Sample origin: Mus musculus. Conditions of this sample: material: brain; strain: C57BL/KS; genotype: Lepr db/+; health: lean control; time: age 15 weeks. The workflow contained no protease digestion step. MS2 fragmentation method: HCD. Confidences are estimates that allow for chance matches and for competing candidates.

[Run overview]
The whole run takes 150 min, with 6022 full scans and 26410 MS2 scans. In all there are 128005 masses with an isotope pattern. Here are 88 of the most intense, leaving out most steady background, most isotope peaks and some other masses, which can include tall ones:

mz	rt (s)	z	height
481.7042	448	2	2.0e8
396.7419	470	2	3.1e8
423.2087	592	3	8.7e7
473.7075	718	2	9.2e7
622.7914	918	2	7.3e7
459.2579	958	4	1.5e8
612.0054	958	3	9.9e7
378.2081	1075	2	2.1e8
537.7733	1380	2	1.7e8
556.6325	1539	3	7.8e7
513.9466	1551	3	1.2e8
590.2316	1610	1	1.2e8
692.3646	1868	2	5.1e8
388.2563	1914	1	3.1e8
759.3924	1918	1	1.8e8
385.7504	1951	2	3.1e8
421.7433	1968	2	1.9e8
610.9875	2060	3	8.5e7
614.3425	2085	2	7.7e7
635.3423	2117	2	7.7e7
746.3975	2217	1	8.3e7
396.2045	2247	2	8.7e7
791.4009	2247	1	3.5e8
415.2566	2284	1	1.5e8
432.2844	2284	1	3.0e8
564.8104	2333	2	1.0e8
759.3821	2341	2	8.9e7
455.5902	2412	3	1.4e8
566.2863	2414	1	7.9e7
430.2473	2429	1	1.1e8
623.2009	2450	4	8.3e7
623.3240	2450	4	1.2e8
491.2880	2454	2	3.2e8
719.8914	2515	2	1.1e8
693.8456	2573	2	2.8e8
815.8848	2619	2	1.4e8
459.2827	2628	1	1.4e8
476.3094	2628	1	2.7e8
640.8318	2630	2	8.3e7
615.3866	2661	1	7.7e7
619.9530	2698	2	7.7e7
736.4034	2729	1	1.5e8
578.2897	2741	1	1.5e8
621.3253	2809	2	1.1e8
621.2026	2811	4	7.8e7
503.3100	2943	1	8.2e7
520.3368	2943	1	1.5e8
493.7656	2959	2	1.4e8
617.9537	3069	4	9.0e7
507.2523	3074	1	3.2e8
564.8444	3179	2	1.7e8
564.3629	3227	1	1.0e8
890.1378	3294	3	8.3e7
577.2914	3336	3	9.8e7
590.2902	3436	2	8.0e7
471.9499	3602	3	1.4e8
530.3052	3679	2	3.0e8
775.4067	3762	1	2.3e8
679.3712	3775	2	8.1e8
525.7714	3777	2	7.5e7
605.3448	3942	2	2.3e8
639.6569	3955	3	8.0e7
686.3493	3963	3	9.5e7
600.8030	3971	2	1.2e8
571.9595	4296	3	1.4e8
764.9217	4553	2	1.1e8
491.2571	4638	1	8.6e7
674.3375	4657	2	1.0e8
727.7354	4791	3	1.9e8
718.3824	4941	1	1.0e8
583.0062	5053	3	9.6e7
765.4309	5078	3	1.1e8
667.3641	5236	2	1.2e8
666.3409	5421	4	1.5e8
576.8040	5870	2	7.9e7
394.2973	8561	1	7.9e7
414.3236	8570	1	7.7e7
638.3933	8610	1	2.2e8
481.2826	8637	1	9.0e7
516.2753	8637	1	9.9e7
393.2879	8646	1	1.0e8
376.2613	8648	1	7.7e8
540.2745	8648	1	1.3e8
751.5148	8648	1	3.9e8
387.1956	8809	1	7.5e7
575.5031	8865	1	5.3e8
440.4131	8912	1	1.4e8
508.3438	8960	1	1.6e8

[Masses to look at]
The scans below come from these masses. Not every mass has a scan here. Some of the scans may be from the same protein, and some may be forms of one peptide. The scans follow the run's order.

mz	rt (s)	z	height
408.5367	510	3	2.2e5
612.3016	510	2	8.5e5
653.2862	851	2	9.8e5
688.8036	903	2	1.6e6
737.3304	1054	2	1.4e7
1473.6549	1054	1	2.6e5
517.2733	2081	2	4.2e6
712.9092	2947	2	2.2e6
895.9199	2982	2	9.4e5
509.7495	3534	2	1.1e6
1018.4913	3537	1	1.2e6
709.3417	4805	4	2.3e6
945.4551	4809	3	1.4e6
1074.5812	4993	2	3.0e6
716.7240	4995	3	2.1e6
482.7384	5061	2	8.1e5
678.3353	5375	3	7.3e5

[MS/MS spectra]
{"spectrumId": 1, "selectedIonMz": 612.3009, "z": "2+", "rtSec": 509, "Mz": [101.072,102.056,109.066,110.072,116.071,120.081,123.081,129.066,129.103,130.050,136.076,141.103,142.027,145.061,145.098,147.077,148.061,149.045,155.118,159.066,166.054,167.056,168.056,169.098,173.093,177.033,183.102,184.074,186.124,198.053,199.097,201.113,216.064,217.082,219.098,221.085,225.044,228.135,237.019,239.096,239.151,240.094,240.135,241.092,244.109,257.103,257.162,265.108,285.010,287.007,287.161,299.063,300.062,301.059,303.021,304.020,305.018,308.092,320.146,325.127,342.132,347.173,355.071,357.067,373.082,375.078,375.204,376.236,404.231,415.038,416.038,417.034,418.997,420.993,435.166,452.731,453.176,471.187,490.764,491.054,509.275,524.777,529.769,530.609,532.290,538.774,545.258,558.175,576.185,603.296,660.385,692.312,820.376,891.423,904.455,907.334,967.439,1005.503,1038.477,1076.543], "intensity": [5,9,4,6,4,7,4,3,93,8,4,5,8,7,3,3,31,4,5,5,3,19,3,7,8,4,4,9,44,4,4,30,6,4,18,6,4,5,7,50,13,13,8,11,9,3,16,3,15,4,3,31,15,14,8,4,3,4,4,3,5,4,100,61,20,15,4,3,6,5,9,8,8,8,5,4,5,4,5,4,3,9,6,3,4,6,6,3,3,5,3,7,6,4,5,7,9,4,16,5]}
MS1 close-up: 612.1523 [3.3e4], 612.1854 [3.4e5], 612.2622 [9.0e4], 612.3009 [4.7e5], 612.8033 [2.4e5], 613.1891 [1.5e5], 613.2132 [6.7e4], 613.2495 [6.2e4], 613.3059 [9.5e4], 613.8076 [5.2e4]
Potential peptides:
#1 GKAFQKEDTAE, confident
Fragment ions: 101.072 is immonium Q | 102.056 is immonium E | 120.081 is immonium F | 130.050 is y1-H2O | 148.061 is y1 | 169.098 is b2-NH3 | 186.124 is b2 | 219.098 is y2 | 239.151 is b3-H2O | 240.135 is b3-NH3 | 257.162 is b3 | 320.146 is y3 | 347.173 is int(AFQ) | 376.236 is a4 | 404.231 is b4 | 452.731 is b8++ | 529.769 is b10-H2O++ | 532.290 is b5 | 538.774 is b10++ | 603.296 is precursor-H2O++ | 660.385 is b6 | 692.312 is y6 | 820.376 is y7 | 904.455 is b8 | 967.439 is y8 | 1005.503 is b9 | 1038.477 is y9 | 1076.543 is b10

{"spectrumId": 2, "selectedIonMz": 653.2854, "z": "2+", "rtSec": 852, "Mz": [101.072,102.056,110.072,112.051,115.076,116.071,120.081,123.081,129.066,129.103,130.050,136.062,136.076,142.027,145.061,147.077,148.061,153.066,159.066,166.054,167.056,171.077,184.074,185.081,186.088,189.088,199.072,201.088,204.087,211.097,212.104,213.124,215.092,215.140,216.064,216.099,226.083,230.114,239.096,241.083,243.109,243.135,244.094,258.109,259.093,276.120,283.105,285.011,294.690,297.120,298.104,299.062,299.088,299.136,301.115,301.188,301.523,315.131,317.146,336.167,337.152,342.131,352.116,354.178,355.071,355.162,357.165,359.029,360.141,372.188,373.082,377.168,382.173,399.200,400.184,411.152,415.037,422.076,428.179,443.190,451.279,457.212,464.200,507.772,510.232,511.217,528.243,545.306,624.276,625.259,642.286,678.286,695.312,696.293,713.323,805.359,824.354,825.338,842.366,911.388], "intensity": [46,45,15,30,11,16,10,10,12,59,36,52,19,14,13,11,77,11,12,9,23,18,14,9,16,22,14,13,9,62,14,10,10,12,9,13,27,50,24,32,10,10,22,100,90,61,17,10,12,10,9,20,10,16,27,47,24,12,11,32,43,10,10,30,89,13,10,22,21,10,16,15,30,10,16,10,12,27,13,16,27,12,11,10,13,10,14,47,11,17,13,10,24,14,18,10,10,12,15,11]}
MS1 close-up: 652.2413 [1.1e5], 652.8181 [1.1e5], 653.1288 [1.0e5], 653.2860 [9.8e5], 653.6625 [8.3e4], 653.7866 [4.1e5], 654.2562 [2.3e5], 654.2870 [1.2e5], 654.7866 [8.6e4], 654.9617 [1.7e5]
Potential peptides:
#1 ENGVQNAESTQE, confident
Fragment ions: 101.072 is immonium Q | 102.056 is a1 | 130.050 is y1-H2O | 148.061 is y1 | 216.099 is a2 | 226.083 is b2-H2O | 244.094 is b2 | 258.109 is y2-H2O | 259.093 is y2-NH3 | 276.120 is y2 | 283.105 is b3-H2O | 297.120 is int(NAE-H2O) | 299.136 is int(STQ-H2O) | 301.115 is b3 | 315.131 is int(NAE) | 317.146 is int(STQ) | 360.141 is y3-NH3 | 372.188 is a4 | 377.168 is y3 | 382.173 is b4-H2O | 399.200 is int(NGVQ) | 400.184 is b4 | 443.190 is int(QNAE) | 464.200 is y4 | 510.232 is b5-H2O | 511.217 is b5-NH3 | 528.243 is b5 | 624.276 is b6-H2O | 625.259 is b6-NH3 | 642.286 is b6 | 695.312 is b7-H2O | 696.293 is b7-NH3 | 713.323 is b7 | 824.354 is b8-H2O | 825.338 is b8-NH3 | 842.366 is b8 | 911.388 is b9-H2O

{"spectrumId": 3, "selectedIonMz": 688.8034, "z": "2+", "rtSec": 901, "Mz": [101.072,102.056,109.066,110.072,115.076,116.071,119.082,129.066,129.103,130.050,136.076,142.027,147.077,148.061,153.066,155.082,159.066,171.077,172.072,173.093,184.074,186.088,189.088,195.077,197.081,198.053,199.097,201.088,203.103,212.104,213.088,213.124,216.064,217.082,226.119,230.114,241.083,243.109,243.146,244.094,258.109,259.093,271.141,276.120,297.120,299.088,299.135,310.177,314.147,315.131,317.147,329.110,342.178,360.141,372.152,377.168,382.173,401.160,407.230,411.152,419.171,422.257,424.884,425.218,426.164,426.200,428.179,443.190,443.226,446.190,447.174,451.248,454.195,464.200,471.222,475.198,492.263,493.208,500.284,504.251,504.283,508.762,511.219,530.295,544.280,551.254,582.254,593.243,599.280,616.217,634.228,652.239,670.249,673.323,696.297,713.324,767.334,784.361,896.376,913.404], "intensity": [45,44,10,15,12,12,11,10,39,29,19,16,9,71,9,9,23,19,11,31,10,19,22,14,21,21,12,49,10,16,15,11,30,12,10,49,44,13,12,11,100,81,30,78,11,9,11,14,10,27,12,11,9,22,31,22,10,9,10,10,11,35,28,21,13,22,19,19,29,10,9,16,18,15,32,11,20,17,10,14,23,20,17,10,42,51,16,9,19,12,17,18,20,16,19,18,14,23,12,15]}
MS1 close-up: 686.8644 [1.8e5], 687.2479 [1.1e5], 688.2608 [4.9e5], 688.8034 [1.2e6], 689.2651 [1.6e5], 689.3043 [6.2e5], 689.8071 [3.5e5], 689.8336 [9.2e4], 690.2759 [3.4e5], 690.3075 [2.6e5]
Relative to scan 2, this peptide measures about 71.04 Da heavier. The peaks in common include scan 2's y1, y2, y3 and y4. Moved by the same mass: that scan's b2 to 315.131 (b3 here), b3 to 372.152 (b4 here), b4 to 471.222 (b5 here), b5 to 599.280 (b6 here), b6 to 713.324 (b7 here).
Potential peptides:
#1 AENGVQNAESTQE, confident
Fragment ions: 101.072 is immonium Q | 102.056 is immonium E | 130.050 is y1-H2O | 148.061 is y1 | 173.093 is a2 | 201.088 is b2 | 258.109 is y2-H2O | 259.093 is y2-NH3 | 271.141 is int(NGV) | 276.120 is y2 | 297.120 is b3-H2O | 299.135 is int(STQ-H2O) | 314.147 is int(QNA) | 315.131 is b3 | 317.147 is int(STQ) | 342.178 is int(VQN) | 360.141 is y3-NH3 | 372.152 is b4 | 377.168 is y3 | 443.190 is int(QNAE) | 443.226 is a5 | 446.190 is y4-H2O | 447.174 is y4-NH3 | 454.195 is b5-NH3 | 464.200 is y4 | 471.222 is b5 | 582.254 is b6-NH3 | 593.243 is y5 | 599.280 is b6 | 696.297 is b7-NH3 | 713.324 is b7 | 767.334 is b8-NH3 | 784.361 is b8 | 896.376 is b9-NH3 | 913.404 is b9

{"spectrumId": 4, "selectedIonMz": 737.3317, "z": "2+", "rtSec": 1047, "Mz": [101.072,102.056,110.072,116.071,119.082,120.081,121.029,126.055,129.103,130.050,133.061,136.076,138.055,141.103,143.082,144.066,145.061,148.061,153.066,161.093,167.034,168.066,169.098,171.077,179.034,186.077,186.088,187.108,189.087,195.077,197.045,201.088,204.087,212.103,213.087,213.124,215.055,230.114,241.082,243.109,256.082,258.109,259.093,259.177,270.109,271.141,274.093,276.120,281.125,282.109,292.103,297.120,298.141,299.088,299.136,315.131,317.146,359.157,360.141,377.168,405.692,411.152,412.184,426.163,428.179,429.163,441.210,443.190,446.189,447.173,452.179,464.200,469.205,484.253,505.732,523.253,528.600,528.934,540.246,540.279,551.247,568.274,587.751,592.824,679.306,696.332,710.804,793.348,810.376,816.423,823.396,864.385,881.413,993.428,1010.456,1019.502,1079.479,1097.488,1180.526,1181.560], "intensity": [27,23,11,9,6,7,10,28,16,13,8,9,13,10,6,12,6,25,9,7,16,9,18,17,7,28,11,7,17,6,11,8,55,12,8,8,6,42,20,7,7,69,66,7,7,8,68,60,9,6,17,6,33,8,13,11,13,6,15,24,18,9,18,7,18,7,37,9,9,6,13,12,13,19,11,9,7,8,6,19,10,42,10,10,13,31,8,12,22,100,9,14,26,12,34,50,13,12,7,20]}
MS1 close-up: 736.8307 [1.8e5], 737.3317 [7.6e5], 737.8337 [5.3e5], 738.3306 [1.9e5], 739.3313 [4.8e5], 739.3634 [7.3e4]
Against scan 3, the neutral mass is about 97.06 Da heavier. Shared peaks include that scan's y1, y2, y3 and y4. Moved by the same mass: that scan's b2 to 298.141 (b3 here), b3 to 412.184 (b4 here), b4 to 469.205 (b5 here), b5 to 568.274 (b6 here), b6 to 696.332 (b7 here).
Potential peptides:
#1 PAENGVQNAESTQE, confident
Fragment ions: 101.072 is immonium Q | 102.056 is immonium E | 130.050 is y1-H2O | 141.103 is a2 | 148.061 is y1 | 169.098 is b2 | 258.109 is y2-H2O | 259.093 is y2-NH3 | 271.141 is int(NGV) | 276.120 is y2 | 297.120 is int(AEN-H2O) | 298.141 is b3 | 299.136 is int(STQ-H2O) | 315.131 is int(AEN) | 317.146 is int(STQ) | 359.157 is y3-H2O | 360.141 is y3-NH3 | 377.168 is y3 | 412.184 is b4 | 441.210 is a5 | 443.190 is int(QNAE) | 446.189 is y4-H2O | 447.173 is y4-NH3 | 452.179 is b5-NH3 | 464.200 is y4 | 469.205 is b5 | 540.279 is a6 | 551.247 is b6-NH3 | 568.274 is b6 | 679.306 is b7-NH3 | 696.332 is b7 | 793.348 is b8-NH3 | 810.376 is b8 | 864.385 is b9-NH3 | 881.413 is b9 | 993.428 is b10-NH3 | 1010.456 is b10 | 1079.479 is b11-H2O | 1097.488 is b11 | 1180.526 is b12-H2O

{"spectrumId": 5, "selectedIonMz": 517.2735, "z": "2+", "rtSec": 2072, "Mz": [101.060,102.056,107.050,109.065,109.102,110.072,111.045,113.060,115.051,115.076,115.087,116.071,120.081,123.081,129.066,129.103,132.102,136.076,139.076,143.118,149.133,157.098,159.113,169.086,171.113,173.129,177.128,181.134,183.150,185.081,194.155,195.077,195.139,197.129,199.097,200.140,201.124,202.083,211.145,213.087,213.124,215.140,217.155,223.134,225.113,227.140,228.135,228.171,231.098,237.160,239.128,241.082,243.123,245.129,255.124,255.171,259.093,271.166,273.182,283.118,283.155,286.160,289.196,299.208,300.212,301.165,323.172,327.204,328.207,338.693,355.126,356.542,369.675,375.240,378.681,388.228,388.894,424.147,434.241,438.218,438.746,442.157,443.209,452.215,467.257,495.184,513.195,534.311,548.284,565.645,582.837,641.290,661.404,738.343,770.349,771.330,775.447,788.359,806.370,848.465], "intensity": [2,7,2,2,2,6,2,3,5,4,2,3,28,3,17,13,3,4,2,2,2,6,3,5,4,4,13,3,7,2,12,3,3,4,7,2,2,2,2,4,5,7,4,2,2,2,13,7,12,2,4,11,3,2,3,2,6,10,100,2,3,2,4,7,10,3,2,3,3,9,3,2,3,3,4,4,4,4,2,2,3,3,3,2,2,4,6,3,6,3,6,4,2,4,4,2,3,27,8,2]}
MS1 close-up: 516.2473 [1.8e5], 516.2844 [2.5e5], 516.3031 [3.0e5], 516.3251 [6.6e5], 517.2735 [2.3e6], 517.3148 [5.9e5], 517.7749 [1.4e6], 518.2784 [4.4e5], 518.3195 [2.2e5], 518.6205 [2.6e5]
Potential peptides:
#1 EENSAKFPI-[-0.9840], confident
Fragment ions: 102.056 is a1 | 120.081 is immonium F | 228.171 is y2 | 231.098 is a2 | 241.082 is b2-H2O | 259.093 is b2 | 355.126 is b3-H2O | 375.240 is y3 | 388.228 is y7++ | 434.241 is int(SAKF) | 442.157 is b4-H2O | 443.209 is b8-H2O++ | 452.215 is b8++ | 513.195 is b5-H2O | 641.290 is b6-H2O | 661.404 is y6 | 775.447 is y7 | 788.359 is b7-H2O | 806.370 is b7

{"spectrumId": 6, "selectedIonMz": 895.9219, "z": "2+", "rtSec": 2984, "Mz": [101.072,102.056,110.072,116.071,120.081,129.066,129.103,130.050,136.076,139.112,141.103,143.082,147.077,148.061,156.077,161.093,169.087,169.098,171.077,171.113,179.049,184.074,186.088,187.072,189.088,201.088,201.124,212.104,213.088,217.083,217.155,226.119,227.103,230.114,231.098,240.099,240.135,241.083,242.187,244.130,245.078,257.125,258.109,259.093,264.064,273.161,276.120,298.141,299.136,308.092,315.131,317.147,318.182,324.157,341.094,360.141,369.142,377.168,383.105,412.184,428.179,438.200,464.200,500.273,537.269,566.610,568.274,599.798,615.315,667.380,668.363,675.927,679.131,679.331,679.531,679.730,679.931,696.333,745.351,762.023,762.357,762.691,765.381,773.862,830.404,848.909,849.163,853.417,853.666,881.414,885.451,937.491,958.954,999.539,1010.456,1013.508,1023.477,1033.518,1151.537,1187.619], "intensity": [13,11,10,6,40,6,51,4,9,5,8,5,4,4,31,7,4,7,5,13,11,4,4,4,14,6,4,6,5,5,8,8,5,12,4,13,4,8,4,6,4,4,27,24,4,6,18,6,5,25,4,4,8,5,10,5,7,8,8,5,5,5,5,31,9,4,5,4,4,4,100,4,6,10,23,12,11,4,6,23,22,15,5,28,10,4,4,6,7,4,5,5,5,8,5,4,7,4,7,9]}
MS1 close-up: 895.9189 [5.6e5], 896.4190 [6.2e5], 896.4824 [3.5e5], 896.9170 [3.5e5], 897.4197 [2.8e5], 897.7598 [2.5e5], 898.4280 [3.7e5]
Against scan 4, the neutral mass is about 317.18 Da heavier. The peaks in common include scan 4's y1, y2, y3 and y4. Shifted by that mass: that scan's b3 to 615.315 (b6 here), b6 to 885.451 (b9 here), b7 to 1013.508 (b10 here).
Potential peptides:
#1 VAFPAENGVQNAESTQE, confident
Fragment ions: 101.072 is immonium Q | 102.056 is immonium E | 120.081 is immonium F | 130.050 is y1-H2O | 148.061 is y1 | 171.113 is b2 | 258.109 is y2-H2O | 259.093 is y2-NH3 | 276.120 is y2 | 318.182 is b3 | 360.141 is y3-NH3 | 377.168 is y3 | 464.200 is y4 | 615.315 is b6 | 885.451 is b9 | 1013.508 is b10

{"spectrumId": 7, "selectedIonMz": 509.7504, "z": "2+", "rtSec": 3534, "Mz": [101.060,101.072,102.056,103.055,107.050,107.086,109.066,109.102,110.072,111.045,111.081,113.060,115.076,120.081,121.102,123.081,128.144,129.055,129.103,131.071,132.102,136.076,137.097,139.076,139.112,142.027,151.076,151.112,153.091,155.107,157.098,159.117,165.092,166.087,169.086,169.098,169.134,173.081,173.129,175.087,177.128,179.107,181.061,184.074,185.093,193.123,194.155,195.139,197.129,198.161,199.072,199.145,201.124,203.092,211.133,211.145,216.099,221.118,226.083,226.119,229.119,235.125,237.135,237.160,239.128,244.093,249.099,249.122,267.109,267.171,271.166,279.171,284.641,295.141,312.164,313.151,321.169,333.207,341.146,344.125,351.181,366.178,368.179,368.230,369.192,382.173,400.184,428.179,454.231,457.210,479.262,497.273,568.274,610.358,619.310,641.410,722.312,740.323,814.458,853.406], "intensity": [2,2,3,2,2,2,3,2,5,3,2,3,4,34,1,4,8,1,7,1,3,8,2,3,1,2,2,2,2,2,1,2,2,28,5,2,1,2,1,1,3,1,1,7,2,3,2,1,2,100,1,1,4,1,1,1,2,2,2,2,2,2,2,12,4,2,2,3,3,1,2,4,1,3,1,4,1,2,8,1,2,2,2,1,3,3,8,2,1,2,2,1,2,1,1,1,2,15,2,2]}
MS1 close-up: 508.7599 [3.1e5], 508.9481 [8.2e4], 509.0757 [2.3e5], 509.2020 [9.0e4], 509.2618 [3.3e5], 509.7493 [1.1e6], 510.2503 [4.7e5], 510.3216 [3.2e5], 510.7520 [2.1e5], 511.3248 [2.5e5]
Potential peptides:
#1 PSQSPAGDLF, probable
Fragment ions: 101.072 is immonium Q | 120.081 is immonium F | 157.098 is a2 | 166.087 is y1 | 185.093 is b2 | 226.119 is int(PAG) | 244.093 is int(AGD) | 279.171 is y2 | 295.141 is b3-H2O | 313.151 is b3 | 341.146 is int(PAGD) | 382.173 is b4-H2O | 400.184 is b4 | 454.231 is int(PAGDL) | 568.274 is b6 | 619.310 is y6 | 722.312 is b8-H2O | 740.323 is b8 | 853.406 is b9

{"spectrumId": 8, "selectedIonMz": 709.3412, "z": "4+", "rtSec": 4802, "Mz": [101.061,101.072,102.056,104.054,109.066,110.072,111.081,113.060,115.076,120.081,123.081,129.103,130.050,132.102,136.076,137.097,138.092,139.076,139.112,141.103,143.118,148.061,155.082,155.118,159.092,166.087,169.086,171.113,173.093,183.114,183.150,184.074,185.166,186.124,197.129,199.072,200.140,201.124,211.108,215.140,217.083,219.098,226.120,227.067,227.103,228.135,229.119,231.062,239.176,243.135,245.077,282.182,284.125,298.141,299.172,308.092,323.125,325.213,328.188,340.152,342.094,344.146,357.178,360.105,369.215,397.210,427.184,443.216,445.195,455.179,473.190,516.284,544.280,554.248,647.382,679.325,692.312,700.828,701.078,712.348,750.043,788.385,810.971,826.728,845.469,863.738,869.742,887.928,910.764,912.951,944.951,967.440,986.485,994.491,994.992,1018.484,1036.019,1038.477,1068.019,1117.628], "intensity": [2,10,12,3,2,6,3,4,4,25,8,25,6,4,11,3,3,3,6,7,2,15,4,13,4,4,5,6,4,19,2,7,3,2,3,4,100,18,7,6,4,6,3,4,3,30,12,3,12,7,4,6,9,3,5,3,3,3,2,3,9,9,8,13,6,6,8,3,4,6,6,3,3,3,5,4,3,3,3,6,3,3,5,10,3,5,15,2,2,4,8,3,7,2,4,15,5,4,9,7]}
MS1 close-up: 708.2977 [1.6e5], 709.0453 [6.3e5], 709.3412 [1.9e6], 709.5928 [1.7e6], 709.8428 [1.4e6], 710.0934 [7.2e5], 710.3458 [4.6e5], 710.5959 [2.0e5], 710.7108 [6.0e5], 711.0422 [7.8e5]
Relative to scan 1, this peptide measures about 1610.75 Da heavier. The peaks in common include that scan's y1, y2, y6, y8 and y9.
Potential peptides:
#1 NLEDDIVFNTFRM[+15.9949]GKAFQKEDTAE, confident
Fragment ions: 101.072 is immonium Q | 102.056 is immonium E | 104.054 is immonium M | 120.081 is immonium F | 130.050 is y1-H2O | 148.061 is y1 | 155.082 is int(TA-H2O) | 173.093 is int(TA) | 186.124 is int(GK) | 199.072 is int(DT-H2O) | 200.140 is a2 | 201.124 is int(DI-CO) | 211.108 is b2-NH3 | 215.140 is int(LE-CO) | 217.083 is int(DT) | 219.098 is y2 | 227.067 is int(ED-H2O) | 228.135 is b2 | 229.119 is int(DI) | 231.062 is int(DD) | 243.135 is int(LE) | 245.077 is int(ED) | 328.188 is int(DIV) | 340.152 is b3-NH3 | 342.094 is int(EDD-H2O) | 344.146 is int(DDI) | 357.178 is b3 | 360.105 is int(EDD) | 443.216 is int(DDIV) | 455.179 is b4-NH3 | 473.190 is int(LEDD) | 679.325 is y17+++ | 692.312 is y6 | 712.348 is y18+++ | 750.043 is y19+++ | 788.385 is y20+++ | 826.728 is y21+++ | 869.742 is y22+++ | 887.928 is y15++ | 912.951 is y16-CH4SO++ | 944.951 is y16++ | 967.440 is y8 | 986.485 is y17-CH4SO++ | 1018.484 is y17++ | 1036.019 is y18-CH4SO++ | 1038.477 is y9 | 1068.019 is y18++

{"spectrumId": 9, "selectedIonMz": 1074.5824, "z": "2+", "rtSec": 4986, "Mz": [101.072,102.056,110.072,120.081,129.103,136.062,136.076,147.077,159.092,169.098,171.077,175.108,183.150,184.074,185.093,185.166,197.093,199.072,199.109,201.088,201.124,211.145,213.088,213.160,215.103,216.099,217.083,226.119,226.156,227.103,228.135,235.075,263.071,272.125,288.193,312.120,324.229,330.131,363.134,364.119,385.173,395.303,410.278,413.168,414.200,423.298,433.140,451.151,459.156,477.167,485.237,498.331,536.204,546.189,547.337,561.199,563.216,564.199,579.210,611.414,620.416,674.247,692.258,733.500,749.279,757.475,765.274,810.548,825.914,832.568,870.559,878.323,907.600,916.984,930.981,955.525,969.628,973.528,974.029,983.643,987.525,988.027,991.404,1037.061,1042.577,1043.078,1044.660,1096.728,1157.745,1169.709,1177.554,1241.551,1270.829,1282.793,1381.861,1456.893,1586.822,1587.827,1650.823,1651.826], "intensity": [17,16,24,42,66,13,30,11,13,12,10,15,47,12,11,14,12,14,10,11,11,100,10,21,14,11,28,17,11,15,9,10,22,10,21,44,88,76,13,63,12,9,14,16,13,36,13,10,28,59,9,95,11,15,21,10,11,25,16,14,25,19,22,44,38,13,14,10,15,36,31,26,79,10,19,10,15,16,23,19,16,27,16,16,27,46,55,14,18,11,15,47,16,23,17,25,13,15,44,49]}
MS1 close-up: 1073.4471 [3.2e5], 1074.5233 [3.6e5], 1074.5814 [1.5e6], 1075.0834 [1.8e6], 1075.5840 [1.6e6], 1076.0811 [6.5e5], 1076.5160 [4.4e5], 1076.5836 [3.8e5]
Potential peptides:
#1 [+42.0106]-ATDM[+15.9949]SQGELIHPKALPLIVG, confident
Fragment ions: 101.072 is immonium Q | 102.056 is immonium E | 110.072 is immonium H | 175.108 is y2 | 197.093 is b2-H2O | 215.103 is b2 | 288.193 is y3 | 312.120 is b3-H2O | 324.229 is int(LPL) | 330.131 is b3 | 363.134 is int(M[+15.9949]SQ) | 364.119 is int(TDM[+15.9949]) | 410.278 is int(PKAL) | 413.168 is b4-CH4SO | 423.298 is int(PLIV) | 451.151 is int(TDM[+15.9949]S) | 459.156 is b4-H2O | 477.167 is b4 | 498.331 is y5 | 536.204 is a5 | 546.189 is b5-H2O | 564.199 is b5 | 611.414 is y6 | 620.416 is int(PKALPL) | 674.247 is b6-H2O | 692.258 is b6 | 749.279 is b7 | 810.548 is y8 | 825.914 is b15++ | 878.323 is b8 | 907.600 is y9 | 930.981 is b17++ | 987.525 is b18++ | 988.027 is b18++ M+1 | 991.404 is b9 | 1037.061 is b19++ | 1042.577 is precursor-CH4SO++ | 1043.078 is precursor-CH4SO++ M+1 | 1044.660 is y10 | 1157.745 is y11 | 1177.554 is b11-CH4SO | 1241.551 is b11 | 1270.829 is y12 | 1381.861 is y13-H2O | 1456.893 is y14 | 1586.822 is b15-CH4SO | 1587.827 is b15-CH4SO M+1 | 1650.823 is b15 | 1651.826 is b15 M+1

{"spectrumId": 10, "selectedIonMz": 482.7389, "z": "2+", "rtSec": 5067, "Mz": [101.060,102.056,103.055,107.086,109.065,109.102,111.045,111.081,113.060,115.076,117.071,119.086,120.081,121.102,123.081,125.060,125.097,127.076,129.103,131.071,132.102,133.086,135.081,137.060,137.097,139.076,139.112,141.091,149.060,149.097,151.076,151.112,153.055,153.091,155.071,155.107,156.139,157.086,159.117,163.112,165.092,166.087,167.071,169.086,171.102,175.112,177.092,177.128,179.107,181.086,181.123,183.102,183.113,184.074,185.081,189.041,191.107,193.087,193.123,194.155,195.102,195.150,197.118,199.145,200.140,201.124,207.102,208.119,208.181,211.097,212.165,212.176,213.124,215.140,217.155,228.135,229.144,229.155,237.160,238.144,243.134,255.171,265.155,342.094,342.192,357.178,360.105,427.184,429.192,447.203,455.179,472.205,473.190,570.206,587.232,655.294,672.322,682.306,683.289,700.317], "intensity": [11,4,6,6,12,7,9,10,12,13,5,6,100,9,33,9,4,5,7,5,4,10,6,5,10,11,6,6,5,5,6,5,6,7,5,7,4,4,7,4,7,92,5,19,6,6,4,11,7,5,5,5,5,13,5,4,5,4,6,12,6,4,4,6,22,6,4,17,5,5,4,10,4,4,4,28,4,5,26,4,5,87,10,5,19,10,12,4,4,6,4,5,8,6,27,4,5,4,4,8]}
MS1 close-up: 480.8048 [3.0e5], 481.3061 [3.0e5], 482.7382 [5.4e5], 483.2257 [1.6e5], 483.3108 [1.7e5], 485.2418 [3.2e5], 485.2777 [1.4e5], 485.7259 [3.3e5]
Potential peptides:
#1 NLEDDIVF, probable
Fragment ions: 102.056 is immonium E | 120.081 is immonium F | 166.087 is y1 | 200.140 is a2 | 228.135 is b2 | 265.155 is y2 | 342.094 is int(EDD-H2O) | 357.178 is b3 | 360.105 is int(EDD) | 455.179 is b4-NH3 | 472.205 is b4 | 473.190 is int(LEDD) | 570.206 is b5-NH3 | 587.232 is b5 | 672.322 is a6 | 682.306 is b6-H2O | 683.289 is b6-NH3 | 700.317 is b6

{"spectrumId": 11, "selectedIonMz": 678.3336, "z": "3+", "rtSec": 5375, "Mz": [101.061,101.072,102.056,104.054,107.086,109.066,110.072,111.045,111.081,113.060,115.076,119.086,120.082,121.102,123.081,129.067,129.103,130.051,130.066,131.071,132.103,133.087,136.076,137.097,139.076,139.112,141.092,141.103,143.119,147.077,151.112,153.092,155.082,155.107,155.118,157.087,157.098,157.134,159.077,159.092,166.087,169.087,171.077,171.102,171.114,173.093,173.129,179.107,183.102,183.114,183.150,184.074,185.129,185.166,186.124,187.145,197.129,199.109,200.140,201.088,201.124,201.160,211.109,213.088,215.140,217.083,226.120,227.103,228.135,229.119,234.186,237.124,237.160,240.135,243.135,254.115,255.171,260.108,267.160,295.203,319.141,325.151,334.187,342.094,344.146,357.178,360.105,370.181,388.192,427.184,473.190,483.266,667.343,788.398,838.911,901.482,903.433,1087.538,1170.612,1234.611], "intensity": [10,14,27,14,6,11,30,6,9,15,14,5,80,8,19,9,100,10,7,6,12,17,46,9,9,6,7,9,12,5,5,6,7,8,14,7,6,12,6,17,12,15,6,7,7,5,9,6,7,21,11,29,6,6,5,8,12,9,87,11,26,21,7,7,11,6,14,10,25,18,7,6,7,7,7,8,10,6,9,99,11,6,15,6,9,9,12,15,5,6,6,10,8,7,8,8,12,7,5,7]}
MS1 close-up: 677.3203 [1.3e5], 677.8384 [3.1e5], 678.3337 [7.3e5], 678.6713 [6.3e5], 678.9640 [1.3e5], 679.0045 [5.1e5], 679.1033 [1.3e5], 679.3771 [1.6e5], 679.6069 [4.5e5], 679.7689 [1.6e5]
Against scan 8, the neutral mass is about 801.36 Da lighter. Shared peaks include scan 8's b2 and b3. Shifted by that mass, divided by the ion's charge: that scan's y8 to 166.087 (y1 here), y9 to 237.124 (y2 here), y18++ to 667.343 (y11++ here).
Potential peptides:
#1 NLEDDIVFNTFRM[+15.9949]GKAF, confident
Fragment ions: 102.056 is immonium E | 104.054 is immonium M | 120.082 is immonium F | 166.087 is y1 | 183.114 is y3++ | 200.140 is a2 | 211.109 is b2-NH3 | 228.135 is b2 | 237.124 is y2 | 342.094 is int(EDD-H2O) | 344.146 is int(DDI) | 357.178 is b3 | 360.105 is int(EDD) | 473.190 is int(LEDD) | 667.343 is y11++ | 838.911 is y14++ | 903.433 is y15++ | 1087.538 is y9 | 1170.612 is y10-CH4SO | 1234.611 is y10

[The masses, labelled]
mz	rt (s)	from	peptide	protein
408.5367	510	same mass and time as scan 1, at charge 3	GKAFQKEDTAE	Pmch
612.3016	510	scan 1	GKAFQKEDTAE	Pmch
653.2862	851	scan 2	ENGVQNAESTQE	Pmch
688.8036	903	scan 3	AENGVQNAESTQE	Pmch
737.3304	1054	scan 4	PAENGVQNAESTQE	Pmch
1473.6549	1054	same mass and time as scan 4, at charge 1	PAENGVQNAESTQE	Pmch
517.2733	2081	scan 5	EENSAKFPI-[-0.9840]	Pmch
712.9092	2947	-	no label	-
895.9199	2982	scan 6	VAFPAENGVQNAESTQE	Pmch
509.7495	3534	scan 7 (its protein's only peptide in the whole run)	PSQSPAGDLF	Shank2 (rests on one peptide)
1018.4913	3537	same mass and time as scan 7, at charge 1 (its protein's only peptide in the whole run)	PSQSPAGDLF	Shank2 (rests on one peptide)
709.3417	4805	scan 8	NLEDDIVFNTFRM[+15.9949]GKAFQKEDTAE	Pmch
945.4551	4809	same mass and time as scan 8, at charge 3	NLEDDIVFNTFRM[+15.9949]GKAFQKEDTAE	Pmch
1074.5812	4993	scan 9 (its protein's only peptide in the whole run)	[+42.0106]-ATDM[+15.9949]SQGELIHPKALPLIVG	Hp1bp3 (rests on one peptide)
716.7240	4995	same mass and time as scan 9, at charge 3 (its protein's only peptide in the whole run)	[+42.0106]-ATDM[+15.9949]SQGELIHPKALPLIVG	Hp1bp3 (rests on one peptide)
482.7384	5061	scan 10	NLEDDIVF	Pmch
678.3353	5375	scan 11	NLEDDIVFNTFRM[+15.9949]GKAF	Pmch

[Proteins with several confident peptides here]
- Scans 1, 2, 3, 4, 5, 6, 8, 10 and 11: 9 peptides of Pro-MCH (Pmch, P56942). These scans cover residues 32-55, 112-128 and 135-143 of its 165 residues.